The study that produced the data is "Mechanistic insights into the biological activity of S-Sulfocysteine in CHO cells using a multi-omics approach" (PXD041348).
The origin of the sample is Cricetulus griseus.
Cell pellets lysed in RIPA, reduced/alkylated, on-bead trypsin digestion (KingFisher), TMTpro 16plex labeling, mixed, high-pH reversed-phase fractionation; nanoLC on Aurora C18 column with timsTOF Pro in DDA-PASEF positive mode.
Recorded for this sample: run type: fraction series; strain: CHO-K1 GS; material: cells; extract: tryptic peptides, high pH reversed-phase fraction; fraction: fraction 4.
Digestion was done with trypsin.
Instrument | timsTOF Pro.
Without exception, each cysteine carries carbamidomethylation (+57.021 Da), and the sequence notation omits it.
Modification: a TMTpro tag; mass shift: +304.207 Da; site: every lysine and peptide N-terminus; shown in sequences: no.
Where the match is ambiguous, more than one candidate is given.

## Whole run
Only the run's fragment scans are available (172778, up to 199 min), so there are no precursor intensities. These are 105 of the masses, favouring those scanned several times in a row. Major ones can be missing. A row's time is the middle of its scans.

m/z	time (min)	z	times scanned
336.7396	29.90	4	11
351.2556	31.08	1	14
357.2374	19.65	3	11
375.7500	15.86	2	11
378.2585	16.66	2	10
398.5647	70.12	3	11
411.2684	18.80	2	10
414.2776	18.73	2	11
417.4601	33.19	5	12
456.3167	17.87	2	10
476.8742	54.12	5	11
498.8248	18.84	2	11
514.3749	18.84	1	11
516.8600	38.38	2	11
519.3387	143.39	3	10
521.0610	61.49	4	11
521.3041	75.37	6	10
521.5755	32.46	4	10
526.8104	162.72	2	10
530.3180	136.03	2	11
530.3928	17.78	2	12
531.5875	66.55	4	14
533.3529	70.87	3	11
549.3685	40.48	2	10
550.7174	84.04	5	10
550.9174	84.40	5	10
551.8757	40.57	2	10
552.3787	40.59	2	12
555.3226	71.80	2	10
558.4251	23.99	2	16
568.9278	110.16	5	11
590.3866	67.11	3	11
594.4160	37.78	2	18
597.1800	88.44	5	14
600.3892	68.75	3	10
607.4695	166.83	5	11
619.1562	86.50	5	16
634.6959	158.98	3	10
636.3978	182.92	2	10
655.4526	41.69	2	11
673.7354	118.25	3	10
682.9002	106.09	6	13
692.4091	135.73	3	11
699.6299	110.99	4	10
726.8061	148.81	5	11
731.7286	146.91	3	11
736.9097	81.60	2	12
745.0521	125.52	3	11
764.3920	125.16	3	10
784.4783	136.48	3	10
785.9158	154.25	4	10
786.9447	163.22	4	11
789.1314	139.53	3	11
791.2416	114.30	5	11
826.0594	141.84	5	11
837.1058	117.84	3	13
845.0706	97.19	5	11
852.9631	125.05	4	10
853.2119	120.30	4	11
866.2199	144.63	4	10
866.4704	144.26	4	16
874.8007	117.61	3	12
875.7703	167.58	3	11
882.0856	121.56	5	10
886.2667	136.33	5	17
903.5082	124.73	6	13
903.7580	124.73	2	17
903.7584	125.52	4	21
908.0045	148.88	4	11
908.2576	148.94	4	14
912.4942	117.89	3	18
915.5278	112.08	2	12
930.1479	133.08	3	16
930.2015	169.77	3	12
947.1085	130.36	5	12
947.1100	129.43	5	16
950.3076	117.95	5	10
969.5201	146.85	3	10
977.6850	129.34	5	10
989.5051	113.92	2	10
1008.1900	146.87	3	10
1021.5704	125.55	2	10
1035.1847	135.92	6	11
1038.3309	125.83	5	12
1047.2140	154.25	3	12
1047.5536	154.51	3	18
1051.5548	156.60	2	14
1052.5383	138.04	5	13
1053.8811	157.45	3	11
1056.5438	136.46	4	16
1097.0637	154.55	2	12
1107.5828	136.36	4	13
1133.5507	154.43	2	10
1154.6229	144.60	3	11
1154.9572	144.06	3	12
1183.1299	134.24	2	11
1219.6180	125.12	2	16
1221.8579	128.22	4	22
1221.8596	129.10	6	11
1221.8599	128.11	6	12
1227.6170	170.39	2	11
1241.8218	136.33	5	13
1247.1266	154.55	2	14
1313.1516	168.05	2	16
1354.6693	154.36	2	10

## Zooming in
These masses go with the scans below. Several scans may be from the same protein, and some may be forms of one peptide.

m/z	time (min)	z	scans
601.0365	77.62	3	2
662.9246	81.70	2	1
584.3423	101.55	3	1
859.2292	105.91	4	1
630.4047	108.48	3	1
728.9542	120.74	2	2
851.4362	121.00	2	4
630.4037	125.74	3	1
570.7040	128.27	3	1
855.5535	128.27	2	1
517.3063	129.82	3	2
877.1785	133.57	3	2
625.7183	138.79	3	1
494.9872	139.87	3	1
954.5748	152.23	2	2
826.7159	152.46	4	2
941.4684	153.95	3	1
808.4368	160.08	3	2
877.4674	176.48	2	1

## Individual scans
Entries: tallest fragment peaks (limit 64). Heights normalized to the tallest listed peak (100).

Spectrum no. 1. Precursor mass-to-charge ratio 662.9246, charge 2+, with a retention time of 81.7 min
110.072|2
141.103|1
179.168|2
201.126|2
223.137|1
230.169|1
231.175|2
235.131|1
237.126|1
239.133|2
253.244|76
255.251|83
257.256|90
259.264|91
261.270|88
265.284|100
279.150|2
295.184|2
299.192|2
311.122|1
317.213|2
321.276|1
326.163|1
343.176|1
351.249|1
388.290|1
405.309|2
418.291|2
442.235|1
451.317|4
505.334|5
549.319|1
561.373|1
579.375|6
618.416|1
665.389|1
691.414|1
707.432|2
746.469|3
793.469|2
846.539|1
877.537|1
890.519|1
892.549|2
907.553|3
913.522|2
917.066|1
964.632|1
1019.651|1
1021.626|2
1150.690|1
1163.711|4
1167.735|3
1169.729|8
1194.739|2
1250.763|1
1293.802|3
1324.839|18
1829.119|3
Assigned peaks: 451.32 -> y1, 579.38 -> y3, 707.43 -> y4, 907.55 -> y6, 418.29 -> b1, 505.33 -> b2, 618.42 -> b3, 746.47 -> b4, 890.52 -> y6-NH3, 1324.84 -> parent
Top hit: LSIQGAK
Probability: 0.45
Also possible: none
Protein: Rab11 family-interacting protein 3 (I79_007878, G3HBS9), if the peptide is right

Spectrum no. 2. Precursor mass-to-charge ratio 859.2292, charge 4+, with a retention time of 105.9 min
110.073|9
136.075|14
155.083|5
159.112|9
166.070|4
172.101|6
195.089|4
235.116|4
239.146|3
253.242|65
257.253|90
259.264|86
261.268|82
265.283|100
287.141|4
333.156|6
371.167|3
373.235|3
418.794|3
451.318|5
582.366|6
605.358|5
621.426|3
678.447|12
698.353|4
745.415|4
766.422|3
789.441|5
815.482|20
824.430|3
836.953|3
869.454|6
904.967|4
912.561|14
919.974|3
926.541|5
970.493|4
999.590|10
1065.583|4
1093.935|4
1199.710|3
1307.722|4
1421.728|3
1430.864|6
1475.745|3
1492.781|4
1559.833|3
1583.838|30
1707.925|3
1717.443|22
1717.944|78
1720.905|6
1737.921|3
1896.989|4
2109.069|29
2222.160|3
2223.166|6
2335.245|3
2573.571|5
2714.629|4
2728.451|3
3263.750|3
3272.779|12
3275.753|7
Assigned peaks: 451.32 -> y1, 621.43 -> y3, 678.45 -> y4, 912.56 -> y6, 999.59 -> y7, 418.79 -> b2++, 1583.84 -> b9, 1737.92 -> b11, 869.45 -> b11++, 904.97 -> b12++, 2223.17 -> b16, 2109.07 -> y18-NH3, 1720.91 -> b11-NH3, 1717.44 -> parent++, 110.07 -> immonium H, 1717.94 -> parent++ iso1
Top hit: VKPSNSSCDPGASVDIIVSPHGGLK
Probability: 0.90
Also possible: none
Protein: Motile sperm domain-containing protein 2 isoform X2 (Mospd2, A0A9J7K2I2)

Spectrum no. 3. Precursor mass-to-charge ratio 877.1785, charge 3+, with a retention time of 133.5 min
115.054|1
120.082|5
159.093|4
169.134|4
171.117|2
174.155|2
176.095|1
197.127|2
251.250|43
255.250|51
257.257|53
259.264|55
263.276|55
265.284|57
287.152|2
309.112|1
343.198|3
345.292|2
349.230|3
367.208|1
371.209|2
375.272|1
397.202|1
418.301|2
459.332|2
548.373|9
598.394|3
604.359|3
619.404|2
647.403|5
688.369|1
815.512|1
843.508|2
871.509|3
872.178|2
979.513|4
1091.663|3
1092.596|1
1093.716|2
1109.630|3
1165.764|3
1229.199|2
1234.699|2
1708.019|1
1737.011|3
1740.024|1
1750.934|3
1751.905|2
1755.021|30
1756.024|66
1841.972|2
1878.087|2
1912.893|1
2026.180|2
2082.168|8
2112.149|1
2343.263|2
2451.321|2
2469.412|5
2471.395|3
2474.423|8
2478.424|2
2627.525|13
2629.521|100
Assigned peaks: 548.37 -> y2, 1165.76 -> y5, 1708.02 -> y10, 2026.18 -> y13, 604.36 -> b3, 979.51 -> b7, 1092.60 -> b8, 2082.17 -> b14, 871.51 -> parent-NH3+++, 2629.52 -> parent, 120.08 -> immonium F
Top hit: ALDFGNGLQMLGQKPK
Probability: 0.90
Also possible: none
Protein: long-chain-fatty-acid--CoA ligase (Acsl3, A0A8C2QMJ9)

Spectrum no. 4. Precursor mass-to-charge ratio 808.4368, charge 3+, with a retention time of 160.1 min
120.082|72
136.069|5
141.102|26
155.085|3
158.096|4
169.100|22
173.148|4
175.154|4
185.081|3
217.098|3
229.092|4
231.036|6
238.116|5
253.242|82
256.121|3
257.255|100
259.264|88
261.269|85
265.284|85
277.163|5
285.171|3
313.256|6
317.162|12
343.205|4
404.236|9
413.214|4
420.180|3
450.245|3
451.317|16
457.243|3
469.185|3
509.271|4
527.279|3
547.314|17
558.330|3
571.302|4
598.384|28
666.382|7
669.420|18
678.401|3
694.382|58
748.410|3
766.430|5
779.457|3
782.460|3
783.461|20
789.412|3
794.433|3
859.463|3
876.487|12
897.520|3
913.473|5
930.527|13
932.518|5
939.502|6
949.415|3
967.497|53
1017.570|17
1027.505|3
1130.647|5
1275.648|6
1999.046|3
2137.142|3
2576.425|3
Assigned peaks: 451.32 -> y1, 598.38 -> y2, 669.42 -> y3, 783.46 -> y4, 930.53 -> y5, 1017.57 -> y6, 1130.65 -> y7, 547.31 -> b3, 694.38 -> b4, 967.50 -> b6, 766.43 -> y4-NH3, 1275.65 -> b10-H2O, 666.38 -> a4, 939.50 -> a6, 527.28 -> int PASALS, 120.08 -> immonium F
Top hit: AGNFLCPASALSFNAFK
Probability: 0.99
Also possible: none
Protein: Rab11 family-interacting protein 3 (I79_007878, G3HBS9)

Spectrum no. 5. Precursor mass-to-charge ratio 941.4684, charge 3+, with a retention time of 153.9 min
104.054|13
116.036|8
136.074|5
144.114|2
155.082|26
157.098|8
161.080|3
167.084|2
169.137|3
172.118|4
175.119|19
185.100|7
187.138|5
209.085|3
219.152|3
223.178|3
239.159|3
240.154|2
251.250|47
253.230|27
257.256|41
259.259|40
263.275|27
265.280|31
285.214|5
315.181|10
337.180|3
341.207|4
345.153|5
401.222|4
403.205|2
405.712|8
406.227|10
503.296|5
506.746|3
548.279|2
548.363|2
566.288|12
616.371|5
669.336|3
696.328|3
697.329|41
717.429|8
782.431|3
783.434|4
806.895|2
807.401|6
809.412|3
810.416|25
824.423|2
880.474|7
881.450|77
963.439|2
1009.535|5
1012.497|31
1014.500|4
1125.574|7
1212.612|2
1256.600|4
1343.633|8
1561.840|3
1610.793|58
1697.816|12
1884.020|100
Assigned peaks: 175.12 -> y1, 503.30 -> y4, 616.37 -> y5, 717.43 -> y6, 880.47 -> y7, 1009.54 -> y8, 1256.60 -> y10, 1343.63 -> y11, 1610.79 -> y14, 1697.82 -> y15, 566.29 -> b2, 697.33 -> b3, 810.42 -> b4, 881.45 -> b5, 1012.50 -> b6, 1125.57 -> b7, 1212.61 -> b8, 548.28 -> b2-H2O, 669.34 -> a3, 155.08 -> int PG, 104.05 -> immonium M, 136.07 -> immonium Y
Top hit: TCMIAMISPGISSCEYTLNTLR
Probability: 0.99
Also possible: none
Protein: Kinesin-like protein KIF2C (KIF2C, P70096)

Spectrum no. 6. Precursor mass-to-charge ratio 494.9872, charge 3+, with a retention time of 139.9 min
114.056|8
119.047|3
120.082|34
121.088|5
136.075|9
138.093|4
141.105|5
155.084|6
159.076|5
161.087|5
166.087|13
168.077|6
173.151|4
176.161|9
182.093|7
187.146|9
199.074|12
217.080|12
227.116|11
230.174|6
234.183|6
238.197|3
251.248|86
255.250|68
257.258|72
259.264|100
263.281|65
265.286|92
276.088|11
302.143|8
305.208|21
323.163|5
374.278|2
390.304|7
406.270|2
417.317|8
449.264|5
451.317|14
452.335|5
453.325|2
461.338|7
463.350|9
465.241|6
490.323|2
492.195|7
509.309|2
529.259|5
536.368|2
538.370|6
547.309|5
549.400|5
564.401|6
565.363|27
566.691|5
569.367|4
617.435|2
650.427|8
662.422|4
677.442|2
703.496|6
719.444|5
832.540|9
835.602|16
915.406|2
Assigned peaks: 451.32 -> y1, 564.40 -> y2, 565.36 -> b2, 662.42 -> b3, 719.44 -> b4, 832.54 -> b5, 390.30 -> a1, 120.08 -> immonium F
Top hit: LFPGLSIK
Probability: 0.70
Also possible: none
Protein: Kinesin-like protein KIF2C (KIF2C, P70096), if the peptide is right

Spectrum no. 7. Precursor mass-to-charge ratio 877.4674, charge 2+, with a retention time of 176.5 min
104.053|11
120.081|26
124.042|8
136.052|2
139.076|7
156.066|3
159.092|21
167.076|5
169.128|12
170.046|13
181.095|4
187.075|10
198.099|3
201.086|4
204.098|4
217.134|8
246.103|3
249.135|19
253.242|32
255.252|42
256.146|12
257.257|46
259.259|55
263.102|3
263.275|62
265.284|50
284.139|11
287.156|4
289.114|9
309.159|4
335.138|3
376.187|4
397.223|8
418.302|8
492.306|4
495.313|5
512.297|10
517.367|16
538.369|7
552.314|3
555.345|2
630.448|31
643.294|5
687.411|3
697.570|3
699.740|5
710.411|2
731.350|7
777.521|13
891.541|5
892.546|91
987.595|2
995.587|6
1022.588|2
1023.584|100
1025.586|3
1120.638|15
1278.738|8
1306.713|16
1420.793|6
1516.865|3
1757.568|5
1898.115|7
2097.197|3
Assigned peaks: 204.10 -> y2, 335.14 -> y3, 731.35 -> y6, 418.30 -> b1, 517.37 -> b2, 630.45 -> b3, 777.52 -> b4, 892.55 -> b5, 1023.58 -> b6, 1120.64 -> b7, 1306.71 -> b8, 995.59 -> a6, 256.15 -> int PW-CO, 263.10 -> int FD, 284.14 -> int PW, 376.19 -> int IFD, 397.22 -> int PWI, 104.05 -> immonium M, 120.08 -> immonium F, 159.09 -> immonium W
Top hit: IVIFDMPWIMNA
Probability: 0.99
Also possible: none
Protein: Motile sperm domain-containing protein 2 isoform X2 (Mospd2, A0A9J7K2I2)

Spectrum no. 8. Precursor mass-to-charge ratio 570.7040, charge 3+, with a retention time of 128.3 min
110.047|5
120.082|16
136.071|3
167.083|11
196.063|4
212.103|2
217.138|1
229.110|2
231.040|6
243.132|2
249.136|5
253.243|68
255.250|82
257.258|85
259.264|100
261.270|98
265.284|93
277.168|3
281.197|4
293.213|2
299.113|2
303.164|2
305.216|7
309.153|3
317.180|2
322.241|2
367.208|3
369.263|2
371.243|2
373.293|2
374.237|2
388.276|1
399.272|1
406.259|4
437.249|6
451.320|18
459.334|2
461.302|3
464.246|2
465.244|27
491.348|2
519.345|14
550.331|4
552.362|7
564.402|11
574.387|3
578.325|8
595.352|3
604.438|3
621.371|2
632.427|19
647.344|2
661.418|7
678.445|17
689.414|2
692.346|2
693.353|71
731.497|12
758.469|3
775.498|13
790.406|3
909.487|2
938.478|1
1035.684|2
Assigned peaks: 451.32 -> y1, 552.36 -> y2, 406.26 -> b1, 519.35 -> b2, 632.43 -> b3, 731.50 -> b4, 374.24 -> y4-H2O++, 491.35 -> a2, 604.44 -> a3, 305.22 -> intact tag
Top hit: TLIVLTNVTK
Probability: 0.90
Also possible: none
Protein: Motile sperm domain-containing protein 2 isoform X2 (Mospd2, A0A9J7K2I2)
Another precursor seems to contribute: CLDPFPNLK [z=3] - 564.40 -> y2, 578.33 -> b2, 678.45 -> y3, 693.35 -> b3, 775.50 -> y4, 790.41 -> b4

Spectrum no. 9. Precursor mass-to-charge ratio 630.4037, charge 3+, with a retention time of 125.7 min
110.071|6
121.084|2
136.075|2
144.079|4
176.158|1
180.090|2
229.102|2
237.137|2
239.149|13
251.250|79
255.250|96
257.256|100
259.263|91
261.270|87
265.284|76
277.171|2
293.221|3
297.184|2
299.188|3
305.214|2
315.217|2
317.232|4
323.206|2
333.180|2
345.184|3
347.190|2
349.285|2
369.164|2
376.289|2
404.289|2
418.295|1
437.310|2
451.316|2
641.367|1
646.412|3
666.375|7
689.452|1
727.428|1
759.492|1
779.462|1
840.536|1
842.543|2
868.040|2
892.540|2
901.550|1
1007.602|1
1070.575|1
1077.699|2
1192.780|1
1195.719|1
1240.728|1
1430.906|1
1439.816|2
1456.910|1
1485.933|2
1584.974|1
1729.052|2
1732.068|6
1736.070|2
Assigned peaks: 451.32 -> y1, 1485.93 -> y7, 404.29 -> b1, 666.38 -> b3, 779.46 -> b4, 892.54 -> b5, 376.29 -> a1, 305.21 -> intact tag
Top hit: VFDLLNKK
Probability: 0.90
Also possible: none
Protein: Kinesin-like protein KIF2C (KIF2C, P70096)

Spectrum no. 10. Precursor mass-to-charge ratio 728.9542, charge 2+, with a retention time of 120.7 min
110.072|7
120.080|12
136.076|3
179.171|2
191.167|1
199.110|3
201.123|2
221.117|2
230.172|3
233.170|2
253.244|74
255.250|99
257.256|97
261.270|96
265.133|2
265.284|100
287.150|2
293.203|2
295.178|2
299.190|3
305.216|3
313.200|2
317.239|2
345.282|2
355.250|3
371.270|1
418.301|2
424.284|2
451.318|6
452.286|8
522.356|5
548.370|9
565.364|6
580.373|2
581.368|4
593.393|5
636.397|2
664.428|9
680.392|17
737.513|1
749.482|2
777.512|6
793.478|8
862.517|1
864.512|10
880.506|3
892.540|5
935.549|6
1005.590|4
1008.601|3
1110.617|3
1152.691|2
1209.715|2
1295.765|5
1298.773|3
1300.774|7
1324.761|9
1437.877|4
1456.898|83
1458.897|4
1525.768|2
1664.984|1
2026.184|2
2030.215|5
Assigned peaks: 451.32 -> y1, 522.36 -> y2, 593.39 -> y3, 664.43 -> y4, 777.51 -> y5, 892.54 -> y6, 452.29 -> b1, 565.36 -> b2, 680.39 -> b3, 793.48 -> b4, 864.51 -> b5, 935.55 -> b6, 424.28 -> a1, 1456.90 -> parent, 120.08 -> immonium F, 305.22 -> intact tag
Top hit: FIDIAAAK
Probability: 0.90
Also possible: none
Protein: DnaJ homolog subfamily C member 3 (Dnajc3, A0A8C2MIN1)

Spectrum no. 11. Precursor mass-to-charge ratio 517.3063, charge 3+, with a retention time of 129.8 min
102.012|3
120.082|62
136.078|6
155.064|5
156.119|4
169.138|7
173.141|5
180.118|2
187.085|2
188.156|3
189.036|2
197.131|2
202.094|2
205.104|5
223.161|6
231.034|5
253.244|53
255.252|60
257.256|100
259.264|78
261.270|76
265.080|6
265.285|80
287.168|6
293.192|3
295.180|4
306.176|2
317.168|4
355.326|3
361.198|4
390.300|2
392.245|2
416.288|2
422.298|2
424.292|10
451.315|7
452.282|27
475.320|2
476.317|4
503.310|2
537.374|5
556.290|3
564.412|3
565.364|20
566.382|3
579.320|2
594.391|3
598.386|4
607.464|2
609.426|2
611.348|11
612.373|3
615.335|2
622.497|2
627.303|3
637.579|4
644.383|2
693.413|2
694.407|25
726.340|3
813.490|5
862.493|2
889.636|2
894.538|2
Assigned peaks: 451.32 -> y1, 598.39 -> y2, 452.28 -> b1, 565.36 -> b2, 424.29 -> a1, 537.37 -> a2, 120.08 -> immonium F
Top hit: FIINCFK
Probability: 0.85
Also possible: none
Protein: Motile sperm domain-containing protein 2 isoform X2 (Mospd2, A0A9J7K2I2)

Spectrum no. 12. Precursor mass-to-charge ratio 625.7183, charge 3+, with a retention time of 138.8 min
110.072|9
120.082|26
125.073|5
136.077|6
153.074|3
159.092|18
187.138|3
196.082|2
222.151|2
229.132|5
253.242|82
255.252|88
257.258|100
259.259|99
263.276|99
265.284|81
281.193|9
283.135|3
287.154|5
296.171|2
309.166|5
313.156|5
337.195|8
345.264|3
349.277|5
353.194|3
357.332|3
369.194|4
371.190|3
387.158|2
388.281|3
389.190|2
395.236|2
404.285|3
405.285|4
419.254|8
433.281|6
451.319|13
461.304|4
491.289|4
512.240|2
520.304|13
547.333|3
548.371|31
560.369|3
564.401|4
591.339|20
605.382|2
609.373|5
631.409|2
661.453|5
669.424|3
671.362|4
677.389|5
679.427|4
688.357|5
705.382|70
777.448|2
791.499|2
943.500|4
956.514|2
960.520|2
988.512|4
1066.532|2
Assigned peaks: 451.32 -> y1, 548.37 -> y2, 661.45 -> y3, 419.25 -> b1, 520.30 -> b2, 591.34 -> b3, 705.38 -> b4, 988.51 -> b6, 688.36 -> b4-NH3, 677.39 -> a4, 960.52 -> a6, 159.09 -> immonium W
Top hit: NTANPWLIIPK
Probability: 0.99
Also possible: none
Protein: 52 kDa Ro protein (Trim21, G3ILU9)

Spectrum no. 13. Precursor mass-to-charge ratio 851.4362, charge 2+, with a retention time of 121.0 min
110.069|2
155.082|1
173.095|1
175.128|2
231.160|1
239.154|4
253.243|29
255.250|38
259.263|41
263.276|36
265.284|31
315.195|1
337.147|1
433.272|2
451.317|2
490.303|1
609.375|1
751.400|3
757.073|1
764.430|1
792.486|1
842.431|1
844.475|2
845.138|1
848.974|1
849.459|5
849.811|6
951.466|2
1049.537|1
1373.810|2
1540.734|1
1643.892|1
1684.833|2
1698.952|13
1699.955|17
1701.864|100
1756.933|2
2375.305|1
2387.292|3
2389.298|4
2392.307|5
Assigned peaks: 951.47 -> y9, 433.27 -> b1, 490.30 -> b2, 751.40 -> b4, 609.38 -> a3, 842.43 -> parent-H2O++, 1701.86 -> parent
Top hit: QGFNPFSSGGPFR
Probability: 0.45
Also possible: none
Protein: DnaJ homolog subfamily C member 3 (Dnajc3, A0A8C2MIN1), if the peptide is right

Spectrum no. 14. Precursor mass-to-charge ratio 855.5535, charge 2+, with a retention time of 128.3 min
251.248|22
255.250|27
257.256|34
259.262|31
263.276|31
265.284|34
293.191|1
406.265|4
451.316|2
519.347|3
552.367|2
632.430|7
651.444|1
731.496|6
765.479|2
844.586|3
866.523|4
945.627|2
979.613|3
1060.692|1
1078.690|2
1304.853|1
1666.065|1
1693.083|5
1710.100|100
The same neutral mass as scan 8, at another charge and at about the same time. Recurring here: that scan's b1, b2, b3, b4, y1 and y2.
Assigned peaks: 451.32 -> y1, 552.37 -> y2, 651.44 -> y3, 765.48 -> y4, 866.52 -> y5, 979.61 -> y6, 1078.69 -> y7, 1304.85 -> y9, 406.27 -> b1, 519.35 -> b2, 632.43 -> b3, 731.50 -> b4, 844.59 -> b5, 945.63 -> b6, 1710.10 -> parent
Top hit: TLIVLTNVTK
Probability: 0.90
Also possible: none
Protein: Motile sperm domain-containing protein 2 isoform X2 (Mospd2, A0A9J7K2I2)

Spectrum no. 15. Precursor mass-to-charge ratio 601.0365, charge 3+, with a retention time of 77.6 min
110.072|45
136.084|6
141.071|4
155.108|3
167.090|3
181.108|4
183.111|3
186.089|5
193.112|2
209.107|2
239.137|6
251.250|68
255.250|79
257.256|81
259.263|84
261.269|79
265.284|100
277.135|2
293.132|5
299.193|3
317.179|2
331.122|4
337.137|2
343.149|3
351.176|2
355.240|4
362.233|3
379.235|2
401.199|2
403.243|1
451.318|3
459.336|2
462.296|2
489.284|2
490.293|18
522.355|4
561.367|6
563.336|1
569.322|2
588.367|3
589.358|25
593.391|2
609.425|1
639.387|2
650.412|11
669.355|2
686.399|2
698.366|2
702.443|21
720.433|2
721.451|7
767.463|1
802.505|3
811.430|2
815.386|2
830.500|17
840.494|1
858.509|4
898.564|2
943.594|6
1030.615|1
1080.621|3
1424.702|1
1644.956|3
Assigned peaks: 451.32 -> y1, 522.36 -> y2, 593.39 -> y3, 650.41 -> y4, 721.45 -> y5, 858.51 -> y6, 720.43 -> y11++, 362.23 -> b1, 490.29 -> b2, 589.36 -> b3, 702.44 -> b4, 830.50 -> b5, 943.59 -> b6, 462.30 -> a2, 561.37 -> a3, 802.51 -> a5, 110.07 -> immonium H
Top hit: GQVLQLHAGAAK
Probability: 0.99
Also possible: none
Protein: Rab11 family-interacting protein 3 (I79_007878, G3HBS9)

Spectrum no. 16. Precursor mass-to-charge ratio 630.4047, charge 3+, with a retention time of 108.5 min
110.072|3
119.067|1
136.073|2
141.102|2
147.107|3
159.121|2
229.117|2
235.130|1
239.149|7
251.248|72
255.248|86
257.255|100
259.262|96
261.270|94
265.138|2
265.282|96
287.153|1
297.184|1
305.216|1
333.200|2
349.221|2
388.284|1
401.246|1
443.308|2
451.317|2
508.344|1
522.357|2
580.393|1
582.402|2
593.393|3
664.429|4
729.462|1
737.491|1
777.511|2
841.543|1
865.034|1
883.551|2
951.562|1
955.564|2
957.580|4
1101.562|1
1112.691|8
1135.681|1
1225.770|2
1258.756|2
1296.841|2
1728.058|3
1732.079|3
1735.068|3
Against scan 10, the neutral mass is about 432.30 Da heavier. Shared peaks include scan 10's y1, y2, y3, y4 and y5. Moved by the same mass: that scan's b3 to 1112.69 (b4 here), b4 to 1225.77 (b5 here).
Assigned peaks: 451.32 -> y1, 522.36 -> y2, 593.39 -> y3, 664.43 -> y4, 777.51 -> y5, 1112.69 -> b4, 1225.77 -> b5, 305.22 -> intact tag
Top hit: KFIDIAAAK
Probability: 0.90
Also possible: none
Protein: DnaJ homolog subfamily C member 3 (Dnajc3, A0A8C2MIN1)

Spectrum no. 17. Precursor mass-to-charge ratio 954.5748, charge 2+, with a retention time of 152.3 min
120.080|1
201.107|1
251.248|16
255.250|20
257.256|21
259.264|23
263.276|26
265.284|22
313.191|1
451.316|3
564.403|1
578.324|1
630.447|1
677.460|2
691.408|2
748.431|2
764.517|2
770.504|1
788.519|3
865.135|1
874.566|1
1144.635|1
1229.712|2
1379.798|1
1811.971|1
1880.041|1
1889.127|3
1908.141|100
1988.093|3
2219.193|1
Assigned peaks: 451.32 -> y1, 564.40 -> y2, 764.52 -> y4, 578.32 -> b2, 691.41 -> b3, 748.43 -> b4, 1144.64 -> b8, 1908.14 -> parent
Top hit: SWLGPEAVSLLK
Probability: 0.90
Also possible: none
Protein: Motile sperm domain-containing protein 2 isoform X2 (Mospd2, A0A9J7K2I2)

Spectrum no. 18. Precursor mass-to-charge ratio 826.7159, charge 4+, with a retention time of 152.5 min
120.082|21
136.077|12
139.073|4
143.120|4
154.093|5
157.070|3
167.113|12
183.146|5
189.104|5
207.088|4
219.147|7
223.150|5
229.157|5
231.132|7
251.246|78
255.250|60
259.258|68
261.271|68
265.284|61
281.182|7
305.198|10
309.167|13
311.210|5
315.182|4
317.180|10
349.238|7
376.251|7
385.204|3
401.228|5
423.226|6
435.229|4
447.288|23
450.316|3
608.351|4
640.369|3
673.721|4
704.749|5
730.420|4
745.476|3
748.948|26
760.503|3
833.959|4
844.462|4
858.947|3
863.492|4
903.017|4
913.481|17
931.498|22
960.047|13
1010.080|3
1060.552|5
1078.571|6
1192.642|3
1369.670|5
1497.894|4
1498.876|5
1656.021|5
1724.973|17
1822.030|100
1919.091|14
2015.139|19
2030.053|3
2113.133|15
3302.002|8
Assigned peaks: 311.21 -> y6+++, 748.95 -> y13++, 1724.97 -> y15, 1822.03 -> y16, 1919.09 -> y17, 960.05 -> y17++, 640.37 -> y17+++, 376.25 -> b1, 447.29 -> b2, 730.42 -> b4, 844.46 -> b5, 931.50 -> b6, 1078.57 -> b7, 903.02 -> y16-NH3++, 913.48 -> b6-H2O, 1060.55 -> b7-H2O, 120.08 -> immonium F
Top hit: AAPWNSFLPPPPPMPGSGLGPGKPGLR
Probability: 0.90
Also possible: none
Protein: Survival motor neuron protein (LOC100756440, A0A8C2MJF9)

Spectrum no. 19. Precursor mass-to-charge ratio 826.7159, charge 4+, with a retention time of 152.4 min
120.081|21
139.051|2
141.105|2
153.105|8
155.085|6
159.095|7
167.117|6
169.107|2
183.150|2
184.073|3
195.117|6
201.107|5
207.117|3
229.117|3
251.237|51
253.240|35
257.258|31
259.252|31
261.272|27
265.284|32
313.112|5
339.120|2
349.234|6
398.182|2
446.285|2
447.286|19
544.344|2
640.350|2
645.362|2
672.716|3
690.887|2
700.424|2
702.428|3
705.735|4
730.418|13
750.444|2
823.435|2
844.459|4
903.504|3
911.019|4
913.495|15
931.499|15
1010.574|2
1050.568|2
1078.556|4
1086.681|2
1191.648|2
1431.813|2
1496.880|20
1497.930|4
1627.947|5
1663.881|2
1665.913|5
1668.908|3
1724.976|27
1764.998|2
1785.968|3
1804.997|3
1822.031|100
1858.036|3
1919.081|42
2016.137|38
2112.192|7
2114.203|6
The same precursor as scan 18 and at about the same time. The peaks in common include scan 18's b2, b4, b5, b6, b7, y15, y16 and y17.
Assigned peaks: 700.42 -> y12++, 1496.88 -> y13, 1627.95 -> y14, 1724.98 -> y15, 1822.03 -> y16, 1919.08 -> y17, 2016.14 -> y18, 672.72 -> y18+++, 447.29 -> b2, 544.34 -> b3, 730.42 -> b4, 844.46 -> b5, 931.50 -> b6, 1078.56 -> b7, 1191.65 -> b8, 1805.00 -> y16-NH3, 913.50 -> b6-H2O, 702.43 -> a4, 903.50 -> a6, 1050.57 -> a7, 398.18 -> int PWN, 120.08 -> immonium F
Top hit: AAPWNSFLPPPPPMPGSGLGPGKPGLR
Probability: 0.99
Also possible: none
Protein: Survival motor neuron protein (LOC100756440, A0A8C2MJF9)

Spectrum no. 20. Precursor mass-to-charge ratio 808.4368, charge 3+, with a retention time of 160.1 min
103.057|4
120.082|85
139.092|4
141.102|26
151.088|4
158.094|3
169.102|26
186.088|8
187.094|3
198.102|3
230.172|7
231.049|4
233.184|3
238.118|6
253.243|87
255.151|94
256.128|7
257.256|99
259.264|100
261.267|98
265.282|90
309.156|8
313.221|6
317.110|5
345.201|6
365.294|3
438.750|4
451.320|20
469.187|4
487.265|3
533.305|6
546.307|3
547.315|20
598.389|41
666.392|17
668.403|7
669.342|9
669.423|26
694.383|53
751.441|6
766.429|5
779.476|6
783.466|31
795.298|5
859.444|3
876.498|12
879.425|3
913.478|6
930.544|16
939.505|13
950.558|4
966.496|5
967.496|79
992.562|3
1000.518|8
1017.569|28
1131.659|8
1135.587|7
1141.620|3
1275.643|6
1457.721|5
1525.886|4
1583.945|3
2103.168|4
Same precursor as scan 4 and at about the same time. The peaks in common include scan 4's b4, b6, y1, y2, y3, y4, y5 and y6.
Assigned peaks: 451.32 -> y1, 598.39 -> y2, 669.42 -> y3, 783.47 -> y4, 930.54 -> y5, 1017.57 -> y6, 547.32 -> b3, 694.38 -> b4, 967.50 -> b6, 1135.59 -> b8, 1275.64 -> b10-H2O, 666.39 -> a4, 939.51 -> a6, 238.12 -> int PAS-H2O, 256.13 -> int PAS, 120.08 -> immonium F
Top hit: AGNFLCPASALSFNAFK
Probability: 0.99
Also possible: none
Protein: Rab11 family-interacting protein 3 (I79_007878, G3HBS9)

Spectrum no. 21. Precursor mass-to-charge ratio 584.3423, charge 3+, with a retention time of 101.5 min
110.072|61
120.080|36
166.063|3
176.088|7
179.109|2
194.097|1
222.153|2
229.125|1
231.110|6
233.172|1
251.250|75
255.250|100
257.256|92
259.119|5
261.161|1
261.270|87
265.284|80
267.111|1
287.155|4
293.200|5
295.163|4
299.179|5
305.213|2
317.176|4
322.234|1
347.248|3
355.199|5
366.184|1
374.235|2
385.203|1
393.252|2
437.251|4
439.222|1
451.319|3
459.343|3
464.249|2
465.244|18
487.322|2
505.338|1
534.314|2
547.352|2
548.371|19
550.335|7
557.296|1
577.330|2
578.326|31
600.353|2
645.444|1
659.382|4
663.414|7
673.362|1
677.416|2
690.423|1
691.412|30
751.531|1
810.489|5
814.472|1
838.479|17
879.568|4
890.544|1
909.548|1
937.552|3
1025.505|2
Assigned peaks: 451.32 -> y1, 548.37 -> y2, 677.42 -> y3, 814.47 -> y4, 465.24 -> b1, 578.33 -> b2, 691.41 -> b3, 838.48 -> b4, 937.55 -> b5, 437.25 -> a1, 550.34 -> a2, 663.41 -> a3, 810.49 -> a4, 909.55 -> a5, 110.07 -> immonium H, 120.08 -> immonium F, 305.21 -> intact tag
Top hit: CLLFVHEPK
Probability: 0.99
Also possible: none
Protein: Kinesin-like protein KIF2C (KIF2C, P70096)

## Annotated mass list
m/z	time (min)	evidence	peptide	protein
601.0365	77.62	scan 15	GQVLQLHAGAAK	Rab11 family-interacting protein 3 (G3HBS9)
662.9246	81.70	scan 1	LSIQGAK (only a guess)	Rab11 family-interacting protein 3 (G3HBS9), if the peptide is right
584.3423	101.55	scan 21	CLLFVHEPK	KIF2C
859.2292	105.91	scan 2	VKPSNSSCDPGASVDIIVSPHGGLK	Mospd2
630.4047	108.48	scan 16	KFIDIAAAK	Dnajc3
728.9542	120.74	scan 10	FIDIAAAK	Dnajc3
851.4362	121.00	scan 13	QGFNPFSSGGPFR (only a guess)	Dnajc3, if the peptide is right
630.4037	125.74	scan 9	VFDLLNKK	KIF2C
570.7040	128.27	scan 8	TLIVLTNVTK	Mospd2
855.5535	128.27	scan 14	TLIVLTNVTK	Mospd2
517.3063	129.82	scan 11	FIINCFK	Mospd2
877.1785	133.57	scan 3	ALDFGNGLQMLGQKPK	Acsl3
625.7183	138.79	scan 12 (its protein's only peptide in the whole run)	NTANPWLIIPK	Trim21 (rests on one peptide)
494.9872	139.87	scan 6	LFPGLSIK (uncertain)	KIF2C, if the peptide is right
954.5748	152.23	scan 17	SWLGPEAVSLLK	Mospd2
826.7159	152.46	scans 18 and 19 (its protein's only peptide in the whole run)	AAPWNSFLPPPPPMPGSGLGPGKPGLR	Survival motor neuron protein (A0A8C2MJF9) (rests on one peptide)
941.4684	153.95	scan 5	TCMIAMISPGISSCEYTLNTLR	KIF2C
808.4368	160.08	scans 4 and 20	AGNFLCPASALSFNAFK	Rab11 family-interacting protein 3 (G3HBS9)
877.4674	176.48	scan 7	IVIFDMPWIMNA	Mospd2

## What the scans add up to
- Scans 2, 7, 8, 11, 14 and 17: 5 peptides of Motile sperm domain-containing protein 2 isoform X2 (Mospd2, A0A9J7K2I2). These scans cover residues 166-172, 182-193, 200-211, 348-357 and 374-398 of its 518 residues.
- Scans 4, 15 and 20: 2 peptides of Rab11 family-interacting protein 3 (I79_007878, G3HBS9). These scans cover residues 92-108 and 148-159 of its 1228 residues. Scan 1 may belong here too.
- Scans 5, 9 and 21: 3 peptides of Kinesin-like protein KIF2C (KIF2C, P70096). These scans cover residues 281-289, 403-410 and 553-574 of its 718 residues. Scan 6 may belong here too.
- Scans 10 and 16: 2 peptides of DnaJ homolog subfamily C member 3 (Dnajc3, A0A8C2MIN1). These scans cover residues 438-446 of its 504 residues. Scan 13 may belong here too.